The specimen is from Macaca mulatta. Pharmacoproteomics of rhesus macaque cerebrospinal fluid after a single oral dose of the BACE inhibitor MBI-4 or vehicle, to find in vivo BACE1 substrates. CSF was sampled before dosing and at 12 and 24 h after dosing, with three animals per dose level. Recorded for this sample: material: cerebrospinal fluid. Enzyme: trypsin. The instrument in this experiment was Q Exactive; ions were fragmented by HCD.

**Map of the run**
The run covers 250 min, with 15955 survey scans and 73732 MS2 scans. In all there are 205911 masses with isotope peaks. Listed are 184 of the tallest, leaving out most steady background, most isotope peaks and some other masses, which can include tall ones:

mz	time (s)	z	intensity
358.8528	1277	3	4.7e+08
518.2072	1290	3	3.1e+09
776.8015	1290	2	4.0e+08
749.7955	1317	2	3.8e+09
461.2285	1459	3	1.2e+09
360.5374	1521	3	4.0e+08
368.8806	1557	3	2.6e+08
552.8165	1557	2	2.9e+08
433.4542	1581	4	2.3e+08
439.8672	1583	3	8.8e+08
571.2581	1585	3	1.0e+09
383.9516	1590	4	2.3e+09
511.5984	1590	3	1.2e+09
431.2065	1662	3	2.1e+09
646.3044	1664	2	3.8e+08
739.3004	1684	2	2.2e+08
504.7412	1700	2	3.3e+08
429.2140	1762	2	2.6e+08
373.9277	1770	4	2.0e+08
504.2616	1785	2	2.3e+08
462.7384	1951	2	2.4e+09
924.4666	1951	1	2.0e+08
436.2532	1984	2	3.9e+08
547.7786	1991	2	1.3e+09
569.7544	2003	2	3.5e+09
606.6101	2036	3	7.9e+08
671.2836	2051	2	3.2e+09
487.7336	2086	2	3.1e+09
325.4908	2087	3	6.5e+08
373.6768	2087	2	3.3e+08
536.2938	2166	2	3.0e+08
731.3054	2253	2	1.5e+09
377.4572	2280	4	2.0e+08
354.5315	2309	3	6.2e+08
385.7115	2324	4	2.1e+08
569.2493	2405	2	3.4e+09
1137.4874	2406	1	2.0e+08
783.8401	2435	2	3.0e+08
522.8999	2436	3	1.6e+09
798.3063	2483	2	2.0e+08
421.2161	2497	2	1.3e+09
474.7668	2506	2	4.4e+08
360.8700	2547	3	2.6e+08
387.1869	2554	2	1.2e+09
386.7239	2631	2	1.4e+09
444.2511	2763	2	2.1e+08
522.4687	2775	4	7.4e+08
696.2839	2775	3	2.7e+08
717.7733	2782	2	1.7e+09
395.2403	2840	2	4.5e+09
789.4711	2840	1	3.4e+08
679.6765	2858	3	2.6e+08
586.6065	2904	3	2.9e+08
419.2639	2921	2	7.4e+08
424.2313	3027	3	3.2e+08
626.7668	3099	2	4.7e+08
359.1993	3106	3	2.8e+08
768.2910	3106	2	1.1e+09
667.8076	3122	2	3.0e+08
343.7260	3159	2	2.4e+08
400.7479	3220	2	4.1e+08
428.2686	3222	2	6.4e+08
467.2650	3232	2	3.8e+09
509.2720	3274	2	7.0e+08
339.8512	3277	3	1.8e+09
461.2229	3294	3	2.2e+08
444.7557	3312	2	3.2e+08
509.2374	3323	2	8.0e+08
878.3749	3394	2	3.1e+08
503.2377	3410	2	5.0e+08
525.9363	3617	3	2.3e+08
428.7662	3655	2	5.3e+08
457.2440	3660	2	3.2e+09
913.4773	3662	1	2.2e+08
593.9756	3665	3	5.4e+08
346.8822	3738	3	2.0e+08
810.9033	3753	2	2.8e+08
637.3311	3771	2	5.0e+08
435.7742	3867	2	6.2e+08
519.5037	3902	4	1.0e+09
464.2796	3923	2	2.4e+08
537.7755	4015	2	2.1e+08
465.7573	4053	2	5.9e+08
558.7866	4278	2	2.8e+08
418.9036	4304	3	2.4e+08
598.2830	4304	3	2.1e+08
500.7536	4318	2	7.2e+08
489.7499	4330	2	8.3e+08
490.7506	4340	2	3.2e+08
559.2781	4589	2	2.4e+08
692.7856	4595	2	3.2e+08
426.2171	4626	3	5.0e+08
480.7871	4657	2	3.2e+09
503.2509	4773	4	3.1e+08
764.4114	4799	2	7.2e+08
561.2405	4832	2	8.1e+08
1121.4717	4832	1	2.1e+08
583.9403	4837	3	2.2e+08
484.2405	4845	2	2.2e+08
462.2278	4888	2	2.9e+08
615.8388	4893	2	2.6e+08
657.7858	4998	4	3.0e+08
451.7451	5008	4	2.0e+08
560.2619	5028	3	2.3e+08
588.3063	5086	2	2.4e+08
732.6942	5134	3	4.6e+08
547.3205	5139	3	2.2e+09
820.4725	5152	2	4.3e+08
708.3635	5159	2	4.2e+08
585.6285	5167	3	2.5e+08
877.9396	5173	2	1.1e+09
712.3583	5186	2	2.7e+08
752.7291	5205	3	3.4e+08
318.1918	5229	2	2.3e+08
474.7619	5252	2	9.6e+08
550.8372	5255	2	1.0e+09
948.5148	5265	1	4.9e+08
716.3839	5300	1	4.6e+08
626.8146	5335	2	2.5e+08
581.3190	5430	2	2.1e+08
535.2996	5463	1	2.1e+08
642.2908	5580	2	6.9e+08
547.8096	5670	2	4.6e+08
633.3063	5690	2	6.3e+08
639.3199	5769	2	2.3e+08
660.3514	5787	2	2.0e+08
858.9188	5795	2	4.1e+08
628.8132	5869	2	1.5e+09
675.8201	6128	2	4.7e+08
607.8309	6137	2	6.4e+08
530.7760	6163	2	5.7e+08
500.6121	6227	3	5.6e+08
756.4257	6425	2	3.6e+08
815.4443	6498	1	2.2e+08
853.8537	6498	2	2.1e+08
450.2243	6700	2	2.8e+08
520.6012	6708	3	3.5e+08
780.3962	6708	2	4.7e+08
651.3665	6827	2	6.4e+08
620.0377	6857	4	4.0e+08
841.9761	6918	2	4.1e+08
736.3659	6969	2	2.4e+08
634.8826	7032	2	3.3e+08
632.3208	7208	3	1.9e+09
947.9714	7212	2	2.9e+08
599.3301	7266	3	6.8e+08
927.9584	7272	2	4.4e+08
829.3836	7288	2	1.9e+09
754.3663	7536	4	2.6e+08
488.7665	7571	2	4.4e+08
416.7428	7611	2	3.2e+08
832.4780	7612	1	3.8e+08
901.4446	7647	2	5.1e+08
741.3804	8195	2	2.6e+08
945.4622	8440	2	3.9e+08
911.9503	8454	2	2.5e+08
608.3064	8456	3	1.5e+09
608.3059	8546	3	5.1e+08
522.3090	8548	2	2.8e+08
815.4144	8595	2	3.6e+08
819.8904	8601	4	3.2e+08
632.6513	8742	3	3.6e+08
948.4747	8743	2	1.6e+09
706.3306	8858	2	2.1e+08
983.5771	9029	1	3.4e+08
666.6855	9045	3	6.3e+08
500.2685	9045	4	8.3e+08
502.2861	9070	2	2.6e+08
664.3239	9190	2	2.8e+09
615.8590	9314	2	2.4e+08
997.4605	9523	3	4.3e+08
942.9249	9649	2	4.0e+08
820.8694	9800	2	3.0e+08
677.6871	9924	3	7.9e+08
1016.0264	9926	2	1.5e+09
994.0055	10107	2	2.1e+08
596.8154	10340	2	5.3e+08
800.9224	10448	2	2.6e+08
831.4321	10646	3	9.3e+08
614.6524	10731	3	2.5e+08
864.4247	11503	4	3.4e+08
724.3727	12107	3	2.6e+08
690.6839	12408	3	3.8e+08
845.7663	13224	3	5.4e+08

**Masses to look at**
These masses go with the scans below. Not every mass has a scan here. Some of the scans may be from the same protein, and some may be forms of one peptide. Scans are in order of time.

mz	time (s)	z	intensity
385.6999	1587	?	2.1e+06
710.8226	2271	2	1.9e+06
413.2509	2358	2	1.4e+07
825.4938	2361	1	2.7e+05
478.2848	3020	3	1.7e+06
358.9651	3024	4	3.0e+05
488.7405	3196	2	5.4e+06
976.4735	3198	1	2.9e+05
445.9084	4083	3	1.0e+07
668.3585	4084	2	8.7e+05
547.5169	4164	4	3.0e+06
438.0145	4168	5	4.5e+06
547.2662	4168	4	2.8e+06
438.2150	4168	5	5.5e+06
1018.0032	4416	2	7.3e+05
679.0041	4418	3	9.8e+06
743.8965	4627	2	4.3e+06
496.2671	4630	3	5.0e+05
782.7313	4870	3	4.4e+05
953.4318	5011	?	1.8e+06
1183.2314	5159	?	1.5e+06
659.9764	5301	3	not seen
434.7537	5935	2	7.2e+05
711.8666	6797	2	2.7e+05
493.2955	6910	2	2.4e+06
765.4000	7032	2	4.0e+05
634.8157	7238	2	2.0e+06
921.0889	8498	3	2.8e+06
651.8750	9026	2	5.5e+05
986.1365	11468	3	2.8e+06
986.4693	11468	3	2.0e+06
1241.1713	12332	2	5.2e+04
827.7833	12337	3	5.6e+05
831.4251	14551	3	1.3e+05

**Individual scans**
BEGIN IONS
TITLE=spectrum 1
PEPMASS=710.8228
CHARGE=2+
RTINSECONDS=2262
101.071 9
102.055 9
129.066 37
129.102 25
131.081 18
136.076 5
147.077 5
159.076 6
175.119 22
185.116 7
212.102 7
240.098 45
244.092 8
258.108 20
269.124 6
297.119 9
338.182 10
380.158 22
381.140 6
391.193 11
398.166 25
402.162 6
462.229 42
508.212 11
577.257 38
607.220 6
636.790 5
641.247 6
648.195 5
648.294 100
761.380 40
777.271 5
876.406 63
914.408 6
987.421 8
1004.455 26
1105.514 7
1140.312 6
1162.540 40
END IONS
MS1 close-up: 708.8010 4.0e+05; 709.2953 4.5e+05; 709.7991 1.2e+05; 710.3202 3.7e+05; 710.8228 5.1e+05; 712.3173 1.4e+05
Ions assigned:
mz,ion
175.119,y(1) +R
1105.514,y(10)
1162.540,y(11) +G
129.066,b(2) +AG
258.108,b(3) +E
402.162,b(5) +GS
240.098,b(3)-18
297.119,b(4)-18
101.071,a(2)
244.092,int. GEG
102.055,E immonium
Candidate: AGEGSPEESMGGRR selected as M+1
Chance of being right: 65%
Source protein: Cadherin EGF LAG seven-pass G-type receptor 2 (CELSR2, F6SGH4), if the peptide is right

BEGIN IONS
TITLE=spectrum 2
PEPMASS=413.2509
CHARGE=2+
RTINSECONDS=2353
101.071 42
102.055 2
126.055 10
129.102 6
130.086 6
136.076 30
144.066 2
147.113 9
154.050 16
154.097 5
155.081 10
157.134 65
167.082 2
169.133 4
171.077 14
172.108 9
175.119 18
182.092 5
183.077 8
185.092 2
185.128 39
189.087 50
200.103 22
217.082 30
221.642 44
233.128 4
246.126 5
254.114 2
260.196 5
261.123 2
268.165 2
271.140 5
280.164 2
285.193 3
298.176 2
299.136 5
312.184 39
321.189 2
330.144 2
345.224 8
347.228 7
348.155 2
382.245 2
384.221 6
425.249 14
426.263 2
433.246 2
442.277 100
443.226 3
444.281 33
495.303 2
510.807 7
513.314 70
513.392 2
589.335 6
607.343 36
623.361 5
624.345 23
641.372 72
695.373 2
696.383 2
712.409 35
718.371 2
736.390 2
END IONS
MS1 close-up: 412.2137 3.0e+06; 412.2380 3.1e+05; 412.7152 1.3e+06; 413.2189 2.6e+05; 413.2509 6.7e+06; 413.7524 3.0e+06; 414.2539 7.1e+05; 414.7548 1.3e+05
Ions assigned:
mz,ion
175.119,y(1) +R
345.224,y(3) +GL
442.277,y(4) +P
221.642,y(4)^2+
513.314,y(5) +A
641.372,y(6) +Q
321.189,y(6)^2+
712.409,y(7) +A
185.128,b(2) +LA
384.221,b(4) +QA
425.249,y(4)-17
624.345,y(6)-17
157.134,a(2)
285.193,a(3)
155.081,int. PG
172.108,int. AQ-28
200.103,int. AQ
268.165,int. PGL
271.140,int. AQA
101.071,Q immonium
Candidate: LAQAPGLR
Chance of being right: 99%
Source protein: Cadherin EGF LAG seven-pass G-type receptor 2 (CELSR2, F6SGH4)

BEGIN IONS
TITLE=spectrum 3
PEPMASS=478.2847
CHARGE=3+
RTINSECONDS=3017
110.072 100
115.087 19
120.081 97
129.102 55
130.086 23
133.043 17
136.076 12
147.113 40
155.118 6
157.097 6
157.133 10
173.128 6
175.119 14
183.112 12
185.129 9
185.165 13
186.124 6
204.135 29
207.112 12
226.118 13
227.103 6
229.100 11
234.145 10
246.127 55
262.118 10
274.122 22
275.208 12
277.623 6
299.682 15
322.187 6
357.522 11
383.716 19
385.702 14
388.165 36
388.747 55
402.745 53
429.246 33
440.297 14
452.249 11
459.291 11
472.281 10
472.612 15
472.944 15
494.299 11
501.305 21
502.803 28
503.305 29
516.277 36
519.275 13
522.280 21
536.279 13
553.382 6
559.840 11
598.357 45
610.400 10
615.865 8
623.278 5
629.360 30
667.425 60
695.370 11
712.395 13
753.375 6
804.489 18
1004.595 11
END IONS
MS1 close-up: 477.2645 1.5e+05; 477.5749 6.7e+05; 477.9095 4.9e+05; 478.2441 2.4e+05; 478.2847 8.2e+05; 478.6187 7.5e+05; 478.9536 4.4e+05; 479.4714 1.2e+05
Ions assigned:
mz,ion
147.113,y(1) +K
204.135,y(2) +G
429.246,y(4) +PQ
516.277,y(5) +S
629.360,y(6) +L
383.716,y(7)^2+ +H
440.297,b(4)
553.382,b(5) +I
610.400,b(6) +G
667.425,b(7) +G
804.489,b(8) +H
402.745,b(8)^2+
459.291,b(9)^2+ +L
1004.595,b(10) +S
502.803,b(10)^2+
129.102,y(1)-18
130.086,y(1)-17
186.124,y(2)-18
472.281,precursor-18^3+
472.612,precursor-17^3+
226.118,int. PQ
110.072,H immonium
472.944,precursor-17^3+ 13C
503.305,b(10)^2+ 13C
Candidate: RLLGIGGHLSPQGK
Chance of being right: 99%
Source protein: Cadherin EGF LAG seven-pass G-type receptor 2 (CELSR2, F6SGH4)

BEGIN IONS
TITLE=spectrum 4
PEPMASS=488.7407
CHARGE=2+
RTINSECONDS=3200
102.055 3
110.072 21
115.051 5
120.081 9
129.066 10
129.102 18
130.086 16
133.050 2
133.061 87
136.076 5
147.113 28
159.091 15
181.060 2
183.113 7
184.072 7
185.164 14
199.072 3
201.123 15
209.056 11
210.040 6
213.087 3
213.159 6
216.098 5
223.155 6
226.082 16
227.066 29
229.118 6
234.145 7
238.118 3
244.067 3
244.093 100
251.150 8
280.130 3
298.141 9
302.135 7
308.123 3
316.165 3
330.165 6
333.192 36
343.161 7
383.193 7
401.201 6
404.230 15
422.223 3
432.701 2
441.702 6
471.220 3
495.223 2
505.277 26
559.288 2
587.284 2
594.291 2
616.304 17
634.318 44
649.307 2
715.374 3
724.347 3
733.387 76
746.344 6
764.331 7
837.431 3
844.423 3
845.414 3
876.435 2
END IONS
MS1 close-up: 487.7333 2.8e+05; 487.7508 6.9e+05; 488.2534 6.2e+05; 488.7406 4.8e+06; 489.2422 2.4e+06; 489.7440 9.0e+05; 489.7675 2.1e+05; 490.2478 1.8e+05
Ions assigned:
mz,ion
147.113,y(1) +K
333.192,y(2) +W
404.230,y(3) +A
505.277,y(4) +T
634.318,y(5) +E
733.387,y(6) +V
244.093,b(2) +DQ
343.161,b(3) +V
129.102,y(1)-18
130.086,y(1)-17
316.165,y(2)-17
616.304,y(5)-18
715.374,y(6)-18
844.423,y(7)-17
422.223,y(7)-18^2+
226.082,b(2)-18
227.066,b(2)-17
216.098,a(2)
201.123,int. VE-28
229.118,int. VE
302.135,int. ETA
330.165,int. VET
401.201,int. VETA
102.055,E immonium
159.091,W immonium
Candidate: DQVETAWK
Chance of being right: 99%
Source protein: Lymphatic vessel endothelial hyaluronic acid receptor 1 (LYVE1, F7AVS7)
Likely interfering peptide: HLEDVFSK [z=2] - y(2) 234.145, b(2) 251.150, b(4) 495.223, b(5) 594.291, y(6) 724.347, y(7) 837.431

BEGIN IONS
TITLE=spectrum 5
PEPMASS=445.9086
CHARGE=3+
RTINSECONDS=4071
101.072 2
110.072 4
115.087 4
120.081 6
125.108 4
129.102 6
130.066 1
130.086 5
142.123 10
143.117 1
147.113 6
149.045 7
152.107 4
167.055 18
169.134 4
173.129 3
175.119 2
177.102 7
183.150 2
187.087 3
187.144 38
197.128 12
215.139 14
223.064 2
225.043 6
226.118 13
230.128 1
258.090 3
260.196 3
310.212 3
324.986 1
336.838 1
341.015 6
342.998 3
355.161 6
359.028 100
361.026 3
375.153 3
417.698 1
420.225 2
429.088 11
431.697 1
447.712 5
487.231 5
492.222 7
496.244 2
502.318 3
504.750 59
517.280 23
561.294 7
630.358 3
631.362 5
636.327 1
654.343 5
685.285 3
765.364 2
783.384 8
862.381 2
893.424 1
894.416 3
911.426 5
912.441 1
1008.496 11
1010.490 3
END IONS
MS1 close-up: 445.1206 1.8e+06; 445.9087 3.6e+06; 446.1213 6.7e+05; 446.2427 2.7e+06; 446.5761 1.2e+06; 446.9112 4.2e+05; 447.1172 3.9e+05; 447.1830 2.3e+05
Ions assigned:
mz,ion
147.113,y(1) +K
260.196,y(2) +L
420.225,y(3) +C[+57.0215]
517.280,y(4) +P
654.343,y(5) +H
783.384,y(6) +E
911.426,y(7) +Q
1008.496,y(8) +P
504.750,y(8)^2+
336.838,y(8)^3+
561.294,y(9)^2+ +L
215.139,b(2) +LT
129.102,y(1)-18
130.086,y(1)-17
765.364,y(6)-18
893.424,y(7)-18
894.416,y(7)-17
447.712,y(7)-17^2+
496.244,y(8)-17^2+
197.128,b(2)-18
310.212,b(3)-18
187.144,a(2)
226.118,int. PQ
258.090,int. PC[+57.0215]
355.161,int. PQE
492.222,int. PQEH
101.072,Q immonium
110.072,H immonium
Candidate: LTLPQEHPC[+57.0215]LK
Chance of being right: 99%
Source protein: Cadherin EGF LAG seven-pass G-type receptor 2 (CELSR2, F6SGH4)

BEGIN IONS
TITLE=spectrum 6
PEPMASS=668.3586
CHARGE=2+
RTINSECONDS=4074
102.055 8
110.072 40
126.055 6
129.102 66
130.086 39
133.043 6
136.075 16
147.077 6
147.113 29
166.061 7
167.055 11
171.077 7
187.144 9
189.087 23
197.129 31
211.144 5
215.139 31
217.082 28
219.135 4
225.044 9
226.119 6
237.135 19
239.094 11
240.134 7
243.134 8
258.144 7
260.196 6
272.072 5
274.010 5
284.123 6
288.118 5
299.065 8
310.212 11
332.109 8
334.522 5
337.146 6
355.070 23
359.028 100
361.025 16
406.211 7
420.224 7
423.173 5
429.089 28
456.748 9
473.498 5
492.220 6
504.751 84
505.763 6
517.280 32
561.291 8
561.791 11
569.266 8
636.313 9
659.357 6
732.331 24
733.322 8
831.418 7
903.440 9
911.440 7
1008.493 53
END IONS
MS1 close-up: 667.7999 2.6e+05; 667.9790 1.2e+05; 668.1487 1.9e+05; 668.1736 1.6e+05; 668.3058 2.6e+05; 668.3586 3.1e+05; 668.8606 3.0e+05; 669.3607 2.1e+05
The same neutral mass as scan 5, at another charge and at about the same time. Shared peaks include scan 5's y(1), y(2), y(3), y(4), y(7), y(8), y(8)^2+ and y(9)^2+.
Ions assigned:
mz,ion
147.113,y(1) +K
260.196,y(2) +L
420.224,y(3) +C[+57.0215]
517.280,y(4) +P
911.440,y(7) +QEH
1008.493,y(8) +P
504.751,y(8)^2+
561.291,y(9)^2+ +L
215.139,b(2) +LT
129.102,y(1)-18
130.086,y(1)-17
197.129,b(2)-18
310.212,b(3)-18
187.144,a(2)
659.357,precursor-18^2+
211.144,int. LP
226.119,int. PQ
492.220,int. PQEH
102.055,E immonium
110.072,H immonium
133.043,C(cam) immonium
Candidate: LTLPQEHPC[+57.0215]LK
Chance of being right: 99%
Source protein: Cadherin EGF LAG seven-pass G-type receptor 2 (CELSR2, F6SGH4)

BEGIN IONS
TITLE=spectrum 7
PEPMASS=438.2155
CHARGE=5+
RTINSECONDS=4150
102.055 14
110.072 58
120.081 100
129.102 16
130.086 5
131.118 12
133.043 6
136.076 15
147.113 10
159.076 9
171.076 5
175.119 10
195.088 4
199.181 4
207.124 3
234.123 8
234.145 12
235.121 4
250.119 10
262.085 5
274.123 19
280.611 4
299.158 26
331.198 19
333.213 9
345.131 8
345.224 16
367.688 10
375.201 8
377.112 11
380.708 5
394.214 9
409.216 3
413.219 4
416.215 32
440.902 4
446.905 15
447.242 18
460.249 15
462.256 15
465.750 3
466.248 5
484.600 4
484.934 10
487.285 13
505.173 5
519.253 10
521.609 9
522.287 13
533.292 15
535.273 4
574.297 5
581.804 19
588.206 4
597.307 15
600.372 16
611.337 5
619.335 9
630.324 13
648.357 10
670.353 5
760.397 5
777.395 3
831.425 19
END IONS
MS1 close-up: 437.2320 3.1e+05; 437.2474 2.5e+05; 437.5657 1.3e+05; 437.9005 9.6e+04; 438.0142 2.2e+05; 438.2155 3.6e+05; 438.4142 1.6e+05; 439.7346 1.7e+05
Ions assigned:
mz,ion
175.119,y(1) +R
345.224,y(3) +GL
460.249,y(4) +D
597.307,y(5) +H
299.158,y(5)^2+
367.688,y(6)^2+ +H
831.425,y(7) +P
416.215,y(7)^2+
465.750,y(8)^2+ +V
522.287,y(9)^2+ +L
394.214,y(10)^3+ +H
619.335,y(11)^2+ +G
413.219,y(11)^3+
446.905,y(12)^3+ +T
484.600,y(13)^3+ +L
262.085,b(2) +C[+57.0215]T
377.112,b(3) +D
505.173,b(5) +AG
581.804,y(10)-18^2+
588.206,b(6)-18
133.043,a(1)
409.216,int. LTGH
102.055,E immonium
110.072,H immonium
447.242,y(12)^3+ 13C
466.248,y(8)^2+ 13C
484.934,y(13)^3+ 13C
Candidate: C[+57.0215]TDAGTELTGHLVPHHDGLR selected as M+1
Chance of being right: 99%
Source protein: Cadherin EGF LAG seven-pass G-type receptor 2 (CELSR2, F6SGH4)

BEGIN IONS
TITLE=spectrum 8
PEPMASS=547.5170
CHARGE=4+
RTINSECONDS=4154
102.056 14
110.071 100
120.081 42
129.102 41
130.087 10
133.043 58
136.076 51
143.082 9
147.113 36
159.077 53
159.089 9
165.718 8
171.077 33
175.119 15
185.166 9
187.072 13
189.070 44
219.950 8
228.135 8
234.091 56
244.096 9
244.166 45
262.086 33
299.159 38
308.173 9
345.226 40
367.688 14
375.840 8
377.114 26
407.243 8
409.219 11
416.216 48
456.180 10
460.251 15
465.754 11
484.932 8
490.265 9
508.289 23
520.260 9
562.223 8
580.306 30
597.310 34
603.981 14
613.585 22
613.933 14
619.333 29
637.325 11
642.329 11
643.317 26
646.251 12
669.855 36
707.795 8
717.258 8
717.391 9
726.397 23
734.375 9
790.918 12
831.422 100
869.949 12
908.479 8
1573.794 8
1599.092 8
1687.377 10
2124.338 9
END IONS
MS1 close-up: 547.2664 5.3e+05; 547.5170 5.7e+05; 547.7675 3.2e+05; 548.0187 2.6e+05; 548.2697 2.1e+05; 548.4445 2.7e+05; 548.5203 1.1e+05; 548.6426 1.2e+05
Ions assigned:
mz,ion
175.119,y(1) +R
345.226,y(3) +GL
460.251,y(4) +D
597.310,y(5) +H
299.159,y(5)^2+
734.375,y(6) +H
367.688,y(6)^2+
831.422,y(7) +P
416.216,y(7)^2+
465.754,y(8)^2+ +V
619.333,y(11)^2+ +GHL
669.855,y(12)^2+ +T
726.397,y(13)^2+ +L
790.918,y(14)^2+ +E
869.949,y(16)^2+ +GT
580.306,y(16)^3+
603.981,y(17)^3+ +A
642.329,y(18)^3+ +D
262.086,b(2) +C[+57.0215]T
377.114,b(3) +D
717.391,y(13)-18^2+
717.258,b(7)-18
133.043,a(1)
234.091,a(2)
159.077,int. GT
187.072,int. DA
308.173,int. GHL
407.243,int. GHLV
409.219,int. LTGH
102.056,E immonium
110.071,H immonium
Candidate: C[+57.0215]TDAGTELTGHLVPHHDGLR selected as M+1
Chance of being right: 99%
Source protein: Cadherin EGF LAG seven-pass G-type receptor 2 (CELSR2, F6SGH4)

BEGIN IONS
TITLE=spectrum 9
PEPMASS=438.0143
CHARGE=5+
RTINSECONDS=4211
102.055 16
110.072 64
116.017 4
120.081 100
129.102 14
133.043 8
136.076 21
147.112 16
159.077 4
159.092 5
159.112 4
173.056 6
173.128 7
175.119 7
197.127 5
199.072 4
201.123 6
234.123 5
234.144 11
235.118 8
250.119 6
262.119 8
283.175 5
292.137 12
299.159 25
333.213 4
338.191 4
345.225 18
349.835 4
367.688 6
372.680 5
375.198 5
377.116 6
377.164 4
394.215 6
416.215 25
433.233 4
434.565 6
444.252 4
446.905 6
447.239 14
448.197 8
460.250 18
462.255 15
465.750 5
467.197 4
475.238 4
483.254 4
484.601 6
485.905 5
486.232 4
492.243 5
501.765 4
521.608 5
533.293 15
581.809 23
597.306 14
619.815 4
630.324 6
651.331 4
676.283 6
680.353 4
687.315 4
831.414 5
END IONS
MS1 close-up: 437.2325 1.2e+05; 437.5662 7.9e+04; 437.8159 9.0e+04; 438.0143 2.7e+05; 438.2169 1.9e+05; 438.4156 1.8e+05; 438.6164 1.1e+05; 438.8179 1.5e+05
Ions assigned:
mz,ion
175.119,y(1) +R
345.225,y(3) +GL
460.250,y(4) +D
597.306,y(5) +H
299.159,y(5)^2+
367.688,y(6)^2+ +H
831.414,y(7) +P
416.215,y(7)^2+
465.750,y(8)^2+ +V
394.215,y(10)^3+ +HL
446.905,y(12)^3+ +TG
484.601,y(13)^3+ +L
377.116,b(3) +C[+57.0215]TD
581.809,y(10)-18^2+
133.043,a(1)
102.055,E immonium
110.072,H immonium
Candidate: C[+57.0215]TDAGTELTGHLVPHHDGLR
Chance of being right: 99%
Source protein: Cadherin EGF LAG seven-pass G-type receptor 2 (CELSR2, F6SGH4)

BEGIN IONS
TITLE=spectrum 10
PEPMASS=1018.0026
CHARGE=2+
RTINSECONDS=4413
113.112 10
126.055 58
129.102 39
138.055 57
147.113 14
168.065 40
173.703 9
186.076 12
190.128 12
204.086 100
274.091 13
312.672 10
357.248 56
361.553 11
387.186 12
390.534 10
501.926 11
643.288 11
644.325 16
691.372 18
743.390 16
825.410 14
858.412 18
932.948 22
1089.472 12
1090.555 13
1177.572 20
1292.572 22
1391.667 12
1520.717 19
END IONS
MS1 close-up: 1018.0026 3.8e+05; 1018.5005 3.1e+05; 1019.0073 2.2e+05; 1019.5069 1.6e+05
Ions assigned:
mz,ion
147.113,y(1) +K
357.248,y(3) +PI
691.372,y(6) +YGN
1090.555,y(10)
1177.572,y(11) +S
1391.667,y(13) +VD
1520.717,y(14) +E
932.948,y(17)^2+ +SEK
387.186,b(4)
644.325,b(6) +KE
743.390,b(7) +V
858.412,b(8) +D
129.102,y(1)-18
Candidate: AVSEKEVDSGNDIYGNPIK
Chance of being right: 99%
Source protein: Metalloproteinase inhibitor 2 (TIMP2, F7GDZ7)

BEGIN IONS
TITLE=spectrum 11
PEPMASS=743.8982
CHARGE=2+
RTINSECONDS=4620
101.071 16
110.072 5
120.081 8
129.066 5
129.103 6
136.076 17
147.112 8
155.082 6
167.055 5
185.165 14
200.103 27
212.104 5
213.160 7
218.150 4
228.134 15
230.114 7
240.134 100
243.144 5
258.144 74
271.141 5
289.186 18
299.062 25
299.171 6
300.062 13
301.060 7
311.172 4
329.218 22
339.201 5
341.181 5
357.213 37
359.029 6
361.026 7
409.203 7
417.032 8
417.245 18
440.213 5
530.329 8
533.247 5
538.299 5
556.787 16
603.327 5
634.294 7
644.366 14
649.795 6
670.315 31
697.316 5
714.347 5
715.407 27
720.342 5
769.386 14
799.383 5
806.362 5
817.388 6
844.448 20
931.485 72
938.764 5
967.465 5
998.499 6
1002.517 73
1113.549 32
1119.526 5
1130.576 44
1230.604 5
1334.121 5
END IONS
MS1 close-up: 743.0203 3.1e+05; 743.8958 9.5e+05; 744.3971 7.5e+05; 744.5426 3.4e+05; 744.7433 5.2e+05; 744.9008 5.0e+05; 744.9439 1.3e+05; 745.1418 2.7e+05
Ions assigned:
mz,ion
147.112,y(1) +K
218.150,y(2) +A
289.186,y(3) +A
417.245,y(4) +Q
530.329,y(5) +L
644.366,y(6) +N
715.407,y(7) +A
844.448,y(8) +E
931.485,y(9) +S
1002.517,y(10) +A
1130.576,y(11) +Q
258.144,b(3) +GSL
357.213,b(4) +V
129.103,y(1)-18
1113.549,y(11)-17
556.787,y(11)-18^2+
240.134,b(3)-18
339.201,b(4)-18
538.299,b(6)-18
329.218,a(4)
185.165,int. LV-28
200.103,int. QA
213.160,int. LV
228.134,int. VQ
271.141,int. QAA
299.171,int. VQA
101.071,Q immonium
Candidate: GSLVQASEANLQAAK
Chance of being right: 99%
Source protein: Inter-alpha-trypsin inhibitor heavy chain H1 (ITIH1, F7GAT9)

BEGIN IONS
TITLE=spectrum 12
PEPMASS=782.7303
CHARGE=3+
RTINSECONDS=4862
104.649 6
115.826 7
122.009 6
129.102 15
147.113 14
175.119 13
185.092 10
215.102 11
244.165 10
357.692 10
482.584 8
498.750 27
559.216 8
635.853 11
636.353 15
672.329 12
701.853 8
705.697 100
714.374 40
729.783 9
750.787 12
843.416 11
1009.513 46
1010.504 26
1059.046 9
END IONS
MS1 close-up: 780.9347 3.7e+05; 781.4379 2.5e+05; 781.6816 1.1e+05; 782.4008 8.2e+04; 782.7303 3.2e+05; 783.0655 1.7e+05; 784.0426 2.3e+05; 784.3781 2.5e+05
Ions assigned:
mz,ion
175.119,y(1) +R
714.374,y(6)
357.692,y(6)^2+
843.416,y(7) +E
1009.513,y(19)^2+
705.697,y(20)^3+ +P
Candidate: ETPPVVRPAGPGESQEPEELAR selected as M+1
Chance of being right: 60%
Source protein: Cadherin EGF LAG seven-pass G-type receptor 2 (CELSR2, F6SGH4), if the peptide is right

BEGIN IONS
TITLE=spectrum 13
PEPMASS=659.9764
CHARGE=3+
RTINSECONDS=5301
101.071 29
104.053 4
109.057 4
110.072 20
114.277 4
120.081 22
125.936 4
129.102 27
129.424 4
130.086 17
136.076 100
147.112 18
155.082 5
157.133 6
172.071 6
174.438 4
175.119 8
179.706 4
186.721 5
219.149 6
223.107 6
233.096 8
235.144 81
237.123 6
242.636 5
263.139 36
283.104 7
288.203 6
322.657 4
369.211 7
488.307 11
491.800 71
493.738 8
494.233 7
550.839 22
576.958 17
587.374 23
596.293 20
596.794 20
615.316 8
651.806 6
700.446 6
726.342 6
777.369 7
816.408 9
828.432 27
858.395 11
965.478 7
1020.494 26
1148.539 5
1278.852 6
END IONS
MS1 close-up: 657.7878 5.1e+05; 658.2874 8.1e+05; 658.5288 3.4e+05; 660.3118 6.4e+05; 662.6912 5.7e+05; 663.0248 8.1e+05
Ions assigned:
mz,ion
147.112,y(1) +K
828.432,y(7)
965.478,y(8) +H
596.293,y(10)^2+ +PE
726.342,y(12)^2+ +ME
858.395,y(14)^2+ +YT
263.139,b(2) +VY
129.102,y(1)-18
130.086,y(1)-17
651.806,y(11)-18^2+
235.144,a(2)
172.071,int. GN
233.096,int. TM
101.071,Q immonium
104.053,M immonium
110.072,H immonium
136.076,Y immonium
596.794,y(10)^2+ 13C
Candidate: VYYTMEPEHPVGNWQK
Chance of being right: 85%
Source protein: Receptor-type tyrosine-protein phosphatase S (PTPRS, F7HGA1)

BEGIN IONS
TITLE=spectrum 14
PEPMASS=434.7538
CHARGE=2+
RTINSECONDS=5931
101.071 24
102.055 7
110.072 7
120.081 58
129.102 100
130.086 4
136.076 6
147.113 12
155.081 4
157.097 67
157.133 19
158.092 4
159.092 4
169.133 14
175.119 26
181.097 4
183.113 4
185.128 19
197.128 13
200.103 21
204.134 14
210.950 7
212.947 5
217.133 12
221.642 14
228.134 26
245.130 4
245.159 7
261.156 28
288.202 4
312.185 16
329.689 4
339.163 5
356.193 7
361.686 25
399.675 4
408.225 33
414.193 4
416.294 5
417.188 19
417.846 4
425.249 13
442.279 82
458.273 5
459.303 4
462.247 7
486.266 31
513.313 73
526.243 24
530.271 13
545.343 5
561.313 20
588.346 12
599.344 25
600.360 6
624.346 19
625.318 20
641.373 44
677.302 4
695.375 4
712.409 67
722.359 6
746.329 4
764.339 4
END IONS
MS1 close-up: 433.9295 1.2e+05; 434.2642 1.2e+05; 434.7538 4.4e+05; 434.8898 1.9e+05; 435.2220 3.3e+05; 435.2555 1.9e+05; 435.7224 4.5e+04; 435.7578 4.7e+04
Relative to scan 2, the neutral mass is about 43.01 Da heavier. Recurring here: scan 2's y(1), y(4), y(4)^2+, y(5), y(6) and y(7). Shifted by that mass: scan 2's b(2) to 228.134.
Ions assigned:
mz,ion
175.119,y(1) +R
288.202,y(2) +L
442.279,y(4) +PG
221.642,y(4)^2+
513.313,y(5) +A
641.373,y(6) +Q
712.409,y(7) +A
157.097,b(1) +[+43.0058]-L
228.134,b(2) +A
356.193,b(3) +Q
158.092,y(1)-17
425.249,y(4)-17
624.346,y(6)-17
339.163,b(3)-17
129.102,a(1)
155.081,int. PG
200.103,int. AQ
101.071,Q immonium
Candidate: [+43.0058]-LAQAPGLR
Chance of being right: 90%
Source protein: Cadherin EGF LAG seven-pass G-type receptor 2 (CELSR2, F6SGH4)

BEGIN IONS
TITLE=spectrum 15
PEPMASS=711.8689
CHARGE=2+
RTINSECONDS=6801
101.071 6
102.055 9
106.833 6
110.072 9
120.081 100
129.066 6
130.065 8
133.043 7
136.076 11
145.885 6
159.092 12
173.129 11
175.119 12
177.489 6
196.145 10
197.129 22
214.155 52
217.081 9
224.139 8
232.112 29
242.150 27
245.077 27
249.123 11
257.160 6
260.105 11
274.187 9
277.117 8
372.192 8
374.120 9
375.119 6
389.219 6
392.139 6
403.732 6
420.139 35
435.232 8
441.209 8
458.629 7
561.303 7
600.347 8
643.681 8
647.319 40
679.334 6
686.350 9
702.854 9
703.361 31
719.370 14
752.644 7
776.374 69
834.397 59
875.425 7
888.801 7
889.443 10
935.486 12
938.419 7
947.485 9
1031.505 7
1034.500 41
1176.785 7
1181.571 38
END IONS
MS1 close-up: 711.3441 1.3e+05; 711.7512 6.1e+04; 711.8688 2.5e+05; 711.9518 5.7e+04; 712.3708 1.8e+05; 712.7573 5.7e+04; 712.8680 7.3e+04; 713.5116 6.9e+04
Ions assigned:
mz,ion
175.119,y(1) +R
274.187,y(2) +V
561.303,y(5) +TGE
719.370,y(7) +AS
834.397,y(8) +D
947.485,y(9) +I
1034.500,y(10) +S
1181.571,y(11) +F
242.150,b(2) +QL
389.219,b(3) +F
257.160,y(2)-17
224.139,b(2)-18
372.192,b(3)-17
686.350,b(6)-18
101.071,a(1)
214.155,a(2)
702.854,precursor-18^2+
703.361,precursor-17^2+
102.055,E immonium
120.081,F immonium
Candidate: QLFSIDASTGEVR
Chance of being right: 90%
Source protein: Protocadherin alpha subfamily C, 2 (LOC698874, F7GSV9)

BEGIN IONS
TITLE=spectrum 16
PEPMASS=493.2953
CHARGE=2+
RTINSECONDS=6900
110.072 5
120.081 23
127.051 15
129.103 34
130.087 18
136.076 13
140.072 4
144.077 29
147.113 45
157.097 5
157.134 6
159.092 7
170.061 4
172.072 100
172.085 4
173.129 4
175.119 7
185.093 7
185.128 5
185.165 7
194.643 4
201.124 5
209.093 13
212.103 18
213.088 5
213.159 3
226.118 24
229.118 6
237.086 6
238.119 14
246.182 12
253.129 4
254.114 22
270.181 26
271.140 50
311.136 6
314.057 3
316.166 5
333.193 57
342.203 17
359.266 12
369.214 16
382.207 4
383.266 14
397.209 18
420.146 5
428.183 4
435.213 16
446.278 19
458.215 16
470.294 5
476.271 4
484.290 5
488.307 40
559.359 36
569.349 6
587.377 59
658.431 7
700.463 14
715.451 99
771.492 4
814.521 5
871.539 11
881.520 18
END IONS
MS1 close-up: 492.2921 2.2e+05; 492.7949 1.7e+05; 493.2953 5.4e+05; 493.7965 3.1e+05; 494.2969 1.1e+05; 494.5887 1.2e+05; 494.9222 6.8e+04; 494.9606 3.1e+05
Ions assigned:
mz,ion
147.113,y(1) +K
333.193,y(2) +W
446.278,y(3) +I
559.359,y(4) +L
658.431,y(5) +V
715.451,y(6) +G
814.521,y(7) +V
871.539,y(8) +G
172.072,b(2) +NG
271.140,b(3) +V
129.103,y(1)-18
130.087,y(1)-17
316.166,y(2)-17
253.129,b(3)-18
254.114,b(3)-17
311.136,b(4)-17
144.077,a(2)
484.290,precursor-18^2+
157.097,int. GV
185.165,int. VL-28
213.159,int. VL
270.181,int. GVL
383.266,int. GVLI
159.092,W immonium
Candidate: NGVGVLIWK
Chance of being right: 99%
Source protein: Lymphatic vessel endothelial hyaluronic acid receptor 1 (LYVE1, F7AVS7)

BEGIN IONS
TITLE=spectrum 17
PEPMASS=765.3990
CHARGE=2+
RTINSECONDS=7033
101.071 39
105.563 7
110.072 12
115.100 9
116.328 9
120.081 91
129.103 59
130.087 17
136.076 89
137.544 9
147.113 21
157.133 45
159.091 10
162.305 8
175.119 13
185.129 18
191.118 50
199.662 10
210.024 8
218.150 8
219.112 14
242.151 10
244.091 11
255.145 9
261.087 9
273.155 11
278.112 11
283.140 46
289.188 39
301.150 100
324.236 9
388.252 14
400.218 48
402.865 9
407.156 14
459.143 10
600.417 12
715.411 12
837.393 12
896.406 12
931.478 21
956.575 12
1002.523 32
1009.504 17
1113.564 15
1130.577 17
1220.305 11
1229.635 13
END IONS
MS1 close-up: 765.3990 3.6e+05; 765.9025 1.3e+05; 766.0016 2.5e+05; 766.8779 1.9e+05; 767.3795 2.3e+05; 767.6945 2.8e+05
Compared with scan 11, the neutral mass is about 43.00 Da heavier. The peaks in common include that scan's y(1), y(2), y(3), y(7), y(9), y(10) and y(11). Shifted by that mass: scan 11's b(3) to 301.150, b(4) to 400.218.
Ions assigned:
mz,ion
147.113,y(1) +K
218.150,y(2) +A
289.188,y(3) +A
715.411,y(7)
931.478,y(9) +SE
1002.523,y(10) +A
1130.577,y(11) +Q
1229.635,y(12) +V
301.150,b(3) +[+43.0058]-GSL
400.218,b(4) +V
1113.564,b(11)
129.103,y(1)-18
130.087,y(1)-17
283.140,b(3)-18
273.155,a(3)
101.071,Q immonium
Candidate: [+43.0058]-GSLVQASEANLQAAK
Chance of being right: 80%
Source protein: Inter-alpha-trypsin inhibitor heavy chain H1 (ITIH1, F7GAT9), if the peptide is right

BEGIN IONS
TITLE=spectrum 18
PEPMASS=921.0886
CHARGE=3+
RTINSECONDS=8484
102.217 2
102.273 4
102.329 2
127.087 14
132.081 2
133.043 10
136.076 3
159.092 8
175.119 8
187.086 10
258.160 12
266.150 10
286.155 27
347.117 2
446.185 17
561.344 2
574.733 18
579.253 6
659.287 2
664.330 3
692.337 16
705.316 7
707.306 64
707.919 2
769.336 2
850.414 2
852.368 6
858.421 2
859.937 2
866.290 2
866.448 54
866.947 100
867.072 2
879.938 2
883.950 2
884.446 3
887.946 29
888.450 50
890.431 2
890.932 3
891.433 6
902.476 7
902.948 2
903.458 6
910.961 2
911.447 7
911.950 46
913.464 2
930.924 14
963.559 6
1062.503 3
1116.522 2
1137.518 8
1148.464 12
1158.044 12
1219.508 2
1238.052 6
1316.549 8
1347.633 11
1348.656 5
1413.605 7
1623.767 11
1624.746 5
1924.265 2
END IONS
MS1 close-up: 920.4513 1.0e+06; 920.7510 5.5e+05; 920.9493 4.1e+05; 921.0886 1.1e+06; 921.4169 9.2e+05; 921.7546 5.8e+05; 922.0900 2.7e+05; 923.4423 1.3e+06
Ions assigned:
mz,ion
175.119,y(1) +R
705.316,y(5)
1148.464,y(9)
574.733,y(9)^2+
1219.508,y(10) +A
1316.549,y(11) +P
1413.605,y(12) +P
707.306,y(12)^2+
1158.044,y(21)^2+
1238.052,y(22)^2+ +C[+57.0215]
286.155,b(2) +VW
446.185,b(3) +C[+57.0215]
1137.518,b(10)
258.160,a(2)
266.150,int. PPA
579.253,int. PESGAH
133.043,C(cam) immonium
159.092,W immonium
Candidate: VWC[+57.0215]PESGAHIPLPPAPEGC[+57.0215]PWSC[+57.0215]R selected as M+1
Chance of being right: 90%
Source protein: Cadherin EGF LAG seven-pass G-type receptor 2 (CELSR2, F6SGH4)

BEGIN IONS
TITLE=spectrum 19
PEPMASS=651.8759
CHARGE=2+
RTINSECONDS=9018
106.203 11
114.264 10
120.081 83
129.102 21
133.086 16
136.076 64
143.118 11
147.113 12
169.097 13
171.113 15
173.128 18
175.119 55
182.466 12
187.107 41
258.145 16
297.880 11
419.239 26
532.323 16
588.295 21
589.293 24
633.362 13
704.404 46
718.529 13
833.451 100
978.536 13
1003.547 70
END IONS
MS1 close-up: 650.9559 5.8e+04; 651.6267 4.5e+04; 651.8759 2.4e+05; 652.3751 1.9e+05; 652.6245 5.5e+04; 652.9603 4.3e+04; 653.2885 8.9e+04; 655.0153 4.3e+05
Ions assigned:
mz,ion
175.119,y(1) +R
419.239,y(3) +PF
532.323,y(4) +L
633.362,y(5) +T
704.404,y(6) +A
833.451,y(7) +E
1003.547,y(9) +GL
187.107,b(2) +VS
169.097,b(2)-18
143.118,int. LG-28
171.113,int. LG
258.145,int. SLG
120.081,F immonium
Candidate: VSLGLEATLPFR
Chance of being right: 99%
Source protein: Protocadherin alpha subfamily C, 2 (LOC698874, F7GSV9)

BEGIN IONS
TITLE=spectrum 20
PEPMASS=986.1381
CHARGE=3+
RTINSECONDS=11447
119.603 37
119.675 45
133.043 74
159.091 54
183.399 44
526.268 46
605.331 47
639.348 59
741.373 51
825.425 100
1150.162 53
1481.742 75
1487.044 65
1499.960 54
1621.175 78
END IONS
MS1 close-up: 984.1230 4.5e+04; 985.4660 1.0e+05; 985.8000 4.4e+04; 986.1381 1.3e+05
Ions assigned:
mz,ion
526.268,y(4)
639.348,y(5) +L
825.425,y(6) +W
1481.742,y(13)
741.373,y(13)^2+
133.043,C(cam) immonium
159.091,W immonium
Candidate: GLGSSGAC[+57.0215]APVGWLC[+57.0215]PSSASNLWLYTSR selected as M+2
Chance of being right: 60%
Source protein: Cadherin EGF LAG seven-pass G-type receptor 2 (CELSR2, F6SGH4), if the peptide is right

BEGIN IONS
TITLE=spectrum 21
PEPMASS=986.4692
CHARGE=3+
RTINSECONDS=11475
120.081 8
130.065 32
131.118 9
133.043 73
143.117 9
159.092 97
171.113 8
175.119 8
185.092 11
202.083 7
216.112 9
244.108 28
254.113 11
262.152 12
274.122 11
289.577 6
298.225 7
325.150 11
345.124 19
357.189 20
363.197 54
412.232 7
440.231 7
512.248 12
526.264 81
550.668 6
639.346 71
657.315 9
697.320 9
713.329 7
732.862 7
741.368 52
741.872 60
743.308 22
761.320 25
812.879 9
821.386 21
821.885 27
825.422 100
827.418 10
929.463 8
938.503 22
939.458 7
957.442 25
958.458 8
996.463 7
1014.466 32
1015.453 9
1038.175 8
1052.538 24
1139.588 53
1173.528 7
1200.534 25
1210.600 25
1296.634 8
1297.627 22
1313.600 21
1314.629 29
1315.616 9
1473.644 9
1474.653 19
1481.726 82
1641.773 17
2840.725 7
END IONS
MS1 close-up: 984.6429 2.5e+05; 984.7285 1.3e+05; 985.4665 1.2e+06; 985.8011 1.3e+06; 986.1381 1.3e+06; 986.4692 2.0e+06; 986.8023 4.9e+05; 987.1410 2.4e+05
Ions assigned:
mz,ion
175.119,y(1) +R
262.152,y(2) +S
363.197,y(3) +T
526.264,y(4) +Y
639.346,y(5) +L
825.422,y(6) +W
938.503,y(7) +L
1052.538,y(8) +N
1139.588,y(9) +S
1210.600,y(10) +A
1481.726,y(13) +PSS
741.368,y(13)^2+
1641.773,y(14) +C[+57.0215]
821.386,y(14)^2+
171.113,b(2) +GL
761.320,b(9)
957.442,b(11) +PV
1014.466,b(12) +G
1200.534,b(13) +W
1473.644,b(15) +LC[+57.0215]
732.862,y(13)-17^2+
812.879,y(14)-17^2+
512.248,b(7)-18
743.308,b(9)-18
996.463,b(12)-18
143.117,a(2)
185.092,int. PS
202.083,int. SN
216.112,int. GW-28
244.108,int. GW
274.122,int. LC[+57.0215]
345.124,int. C[+57.0215]PS
357.189,int. GWL
133.043,C(cam) immonium
159.092,W immonium
741.872,y(13)^2+ 13C
821.885,y(14)^2+ 13C
1474.653,b(15) 13C
Candidate: GLGSSGAC[+57.0215]APVGWLC[+57.0215]PSSASNLWLYTSR selected as M+3
Chance of being right: 99%
Source protein: Cadherin EGF LAG seven-pass G-type receptor 2 (CELSR2, F6SGH4)

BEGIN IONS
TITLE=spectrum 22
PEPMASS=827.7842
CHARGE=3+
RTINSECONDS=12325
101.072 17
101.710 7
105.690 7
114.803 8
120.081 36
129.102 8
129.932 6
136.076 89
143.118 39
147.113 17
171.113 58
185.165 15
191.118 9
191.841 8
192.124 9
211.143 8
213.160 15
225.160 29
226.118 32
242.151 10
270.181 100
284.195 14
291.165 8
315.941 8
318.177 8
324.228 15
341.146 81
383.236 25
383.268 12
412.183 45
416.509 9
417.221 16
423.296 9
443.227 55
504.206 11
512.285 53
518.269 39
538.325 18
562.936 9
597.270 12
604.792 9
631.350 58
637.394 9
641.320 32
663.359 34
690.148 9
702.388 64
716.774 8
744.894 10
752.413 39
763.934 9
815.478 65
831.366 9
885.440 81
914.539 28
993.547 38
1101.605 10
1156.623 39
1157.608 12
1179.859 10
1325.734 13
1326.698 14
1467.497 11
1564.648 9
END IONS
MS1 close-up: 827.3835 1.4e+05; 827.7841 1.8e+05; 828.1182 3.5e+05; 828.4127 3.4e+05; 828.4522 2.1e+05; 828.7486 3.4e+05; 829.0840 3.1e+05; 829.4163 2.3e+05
Ions assigned:
mz,ion
417.221,y(3) +QNR
518.269,y(4) +T
631.350,y(5) +L
702.388,y(6) +A
815.478,y(7) +L
914.539,y(8) +V
1325.734,y(12)
663.359,y(12)^2+
744.894,y(13)^2+ +Y
211.143,b(2) +PL
324.228,b(3) +L
423.296,b(4) +V
538.325,b(5) +D
637.394,b(6) +V
752.413,b(7) +D
993.547,b(9) +LQ
1156.623,b(10) +Y
284.195,int. AVL
341.146,int. PQD
412.183,int. PQDA
504.206,int. YPQD
101.072,Q immonium
136.076,Y immonium
Candidate: PLLVDVDLQYPQDAVLALTQNR
Chance of being right: 99%
Source protein: Inter-alpha-trypsin inhibitor heavy chain H1 (ITIH1, F7GAT9)

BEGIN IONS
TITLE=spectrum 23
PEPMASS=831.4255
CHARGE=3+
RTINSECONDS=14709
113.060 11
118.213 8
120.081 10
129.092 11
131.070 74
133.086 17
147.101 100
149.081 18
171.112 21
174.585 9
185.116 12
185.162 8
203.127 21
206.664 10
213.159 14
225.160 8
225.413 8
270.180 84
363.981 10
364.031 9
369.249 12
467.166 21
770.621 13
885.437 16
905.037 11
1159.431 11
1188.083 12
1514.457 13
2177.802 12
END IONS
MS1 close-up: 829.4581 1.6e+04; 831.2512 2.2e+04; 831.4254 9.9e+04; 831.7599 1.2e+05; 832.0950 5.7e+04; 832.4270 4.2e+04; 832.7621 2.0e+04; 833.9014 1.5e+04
Ions assigned: none made
Candidate: no reliable match

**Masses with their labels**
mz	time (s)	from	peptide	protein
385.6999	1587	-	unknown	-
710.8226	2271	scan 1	AGEGSPEESMGGRR selected as M+1 (uncertain)	CELSR2, if the peptide is right
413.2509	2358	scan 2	LAQAPGLR	CELSR2
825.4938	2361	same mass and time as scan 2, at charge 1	LAQAPGLR	CELSR2
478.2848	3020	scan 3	RLLGIGGHLSPQGK	CELSR2
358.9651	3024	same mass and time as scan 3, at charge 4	RLLGIGGHLSPQGK	CELSR2
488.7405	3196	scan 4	DQVETAWK	LYVE1
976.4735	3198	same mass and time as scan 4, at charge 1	DQVETAWK	LYVE1
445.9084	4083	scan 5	LTLPQEHPC[+57.0215]LK	CELSR2
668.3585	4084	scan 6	LTLPQEHPC[+57.0215]LK	CELSR2
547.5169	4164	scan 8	C[+57.0215]TDAGTELTGHLVPHHDGLR selected as M+1	CELSR2
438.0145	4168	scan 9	C[+57.0215]TDAGTELTGHLVPHHDGLR	CELSR2
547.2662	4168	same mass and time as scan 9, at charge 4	C[+57.0215]TDAGTELTGHLVPHHDGLR	CELSR2
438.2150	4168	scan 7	C[+57.0215]TDAGTELTGHLVPHHDGLR selected as M+1	CELSR2
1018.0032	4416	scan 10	AVSEKEVDSGNDIYGNPIK	TIMP2
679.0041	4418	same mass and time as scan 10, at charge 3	AVSEKEVDSGNDIYGNPIK	TIMP2
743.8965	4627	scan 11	GSLVQASEANLQAAK	ITIH1
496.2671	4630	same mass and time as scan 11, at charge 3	GSLVQASEANLQAAK	ITIH1
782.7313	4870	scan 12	ETPPVVRPAGPGESQEPEELAR selected as M+1 (uncertain)	CELSR2, if the peptide is right
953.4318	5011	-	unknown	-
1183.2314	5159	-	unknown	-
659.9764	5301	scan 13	VYYTMEPEHPVGNWQK	PTPRS
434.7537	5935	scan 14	[+43.0058]-LAQAPGLR	CELSR2
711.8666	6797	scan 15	QLFSIDASTGEVR	Protocadherin alpha subfamily C, 2 (F7GSV9)
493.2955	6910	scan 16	NGVGVLIWK	LYVE1
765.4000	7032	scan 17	[+43.0058]-GSLVQASEANLQAAK (uncertain)	ITIH1, if the peptide is right
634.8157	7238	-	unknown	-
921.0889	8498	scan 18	VWC[+57.0215]PESGAHIPLPPAPEGC[+57.0215]PWSC[+57.0215]R selected as M+1	CELSR2
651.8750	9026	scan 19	VSLGLEATLPFR	Protocadherin alpha subfamily C, 2 (F7GSV9)
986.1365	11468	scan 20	GLGSSGAC[+57.0215]APVGWLC[+57.0215]PSSASNLWLYTSR selected as M+2 (uncertain)	CELSR2, if the peptide is right
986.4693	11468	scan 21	GLGSSGAC[+57.0215]APVGWLC[+57.0215]PSSASNLWLYTSR selected as M+3	CELSR2
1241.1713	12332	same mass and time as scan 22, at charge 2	PLLVDVDLQYPQDAVLALTQNR	ITIH1
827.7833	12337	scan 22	PLLVDVDLQYPQDAVLALTQNR	ITIH1
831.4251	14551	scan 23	unknown	-

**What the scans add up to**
- Scans 2, 3, 5, 6, 7, 8, 9, 14, 18 and 21: 6 peptides of Cadherin EGF LAG seven-pass G-type receptor 2 (CELSR2, F6SGH4). These scans cover residues 47-142 and 153-160 of its 2926 residues. Scans 1, 12 and 20 may belong here too.
- Scans 4 and 16: 2 peptides of Lymphatic vessel endothelial hyaluronic acid receptor 1 (LYVE1, F7AVS7). These scans cover residues 72-79 and 109-117 of its 321 residues.
- Scans 11 and 22: 2 peptides of Inter-alpha-trypsin inhibitor heavy chain H1 (ITIH1, F7GAT9). These scans cover residues 342-356 and 478-499 of its 911 residues. Scan 17 may belong here too.
- Scans 15 and 19: 2 peptides of Protocadherin alpha subfamily C, 2 (LOC698874, F7GSV9). These scans cover residues 306-318 and 400-411 of its 1007 residues.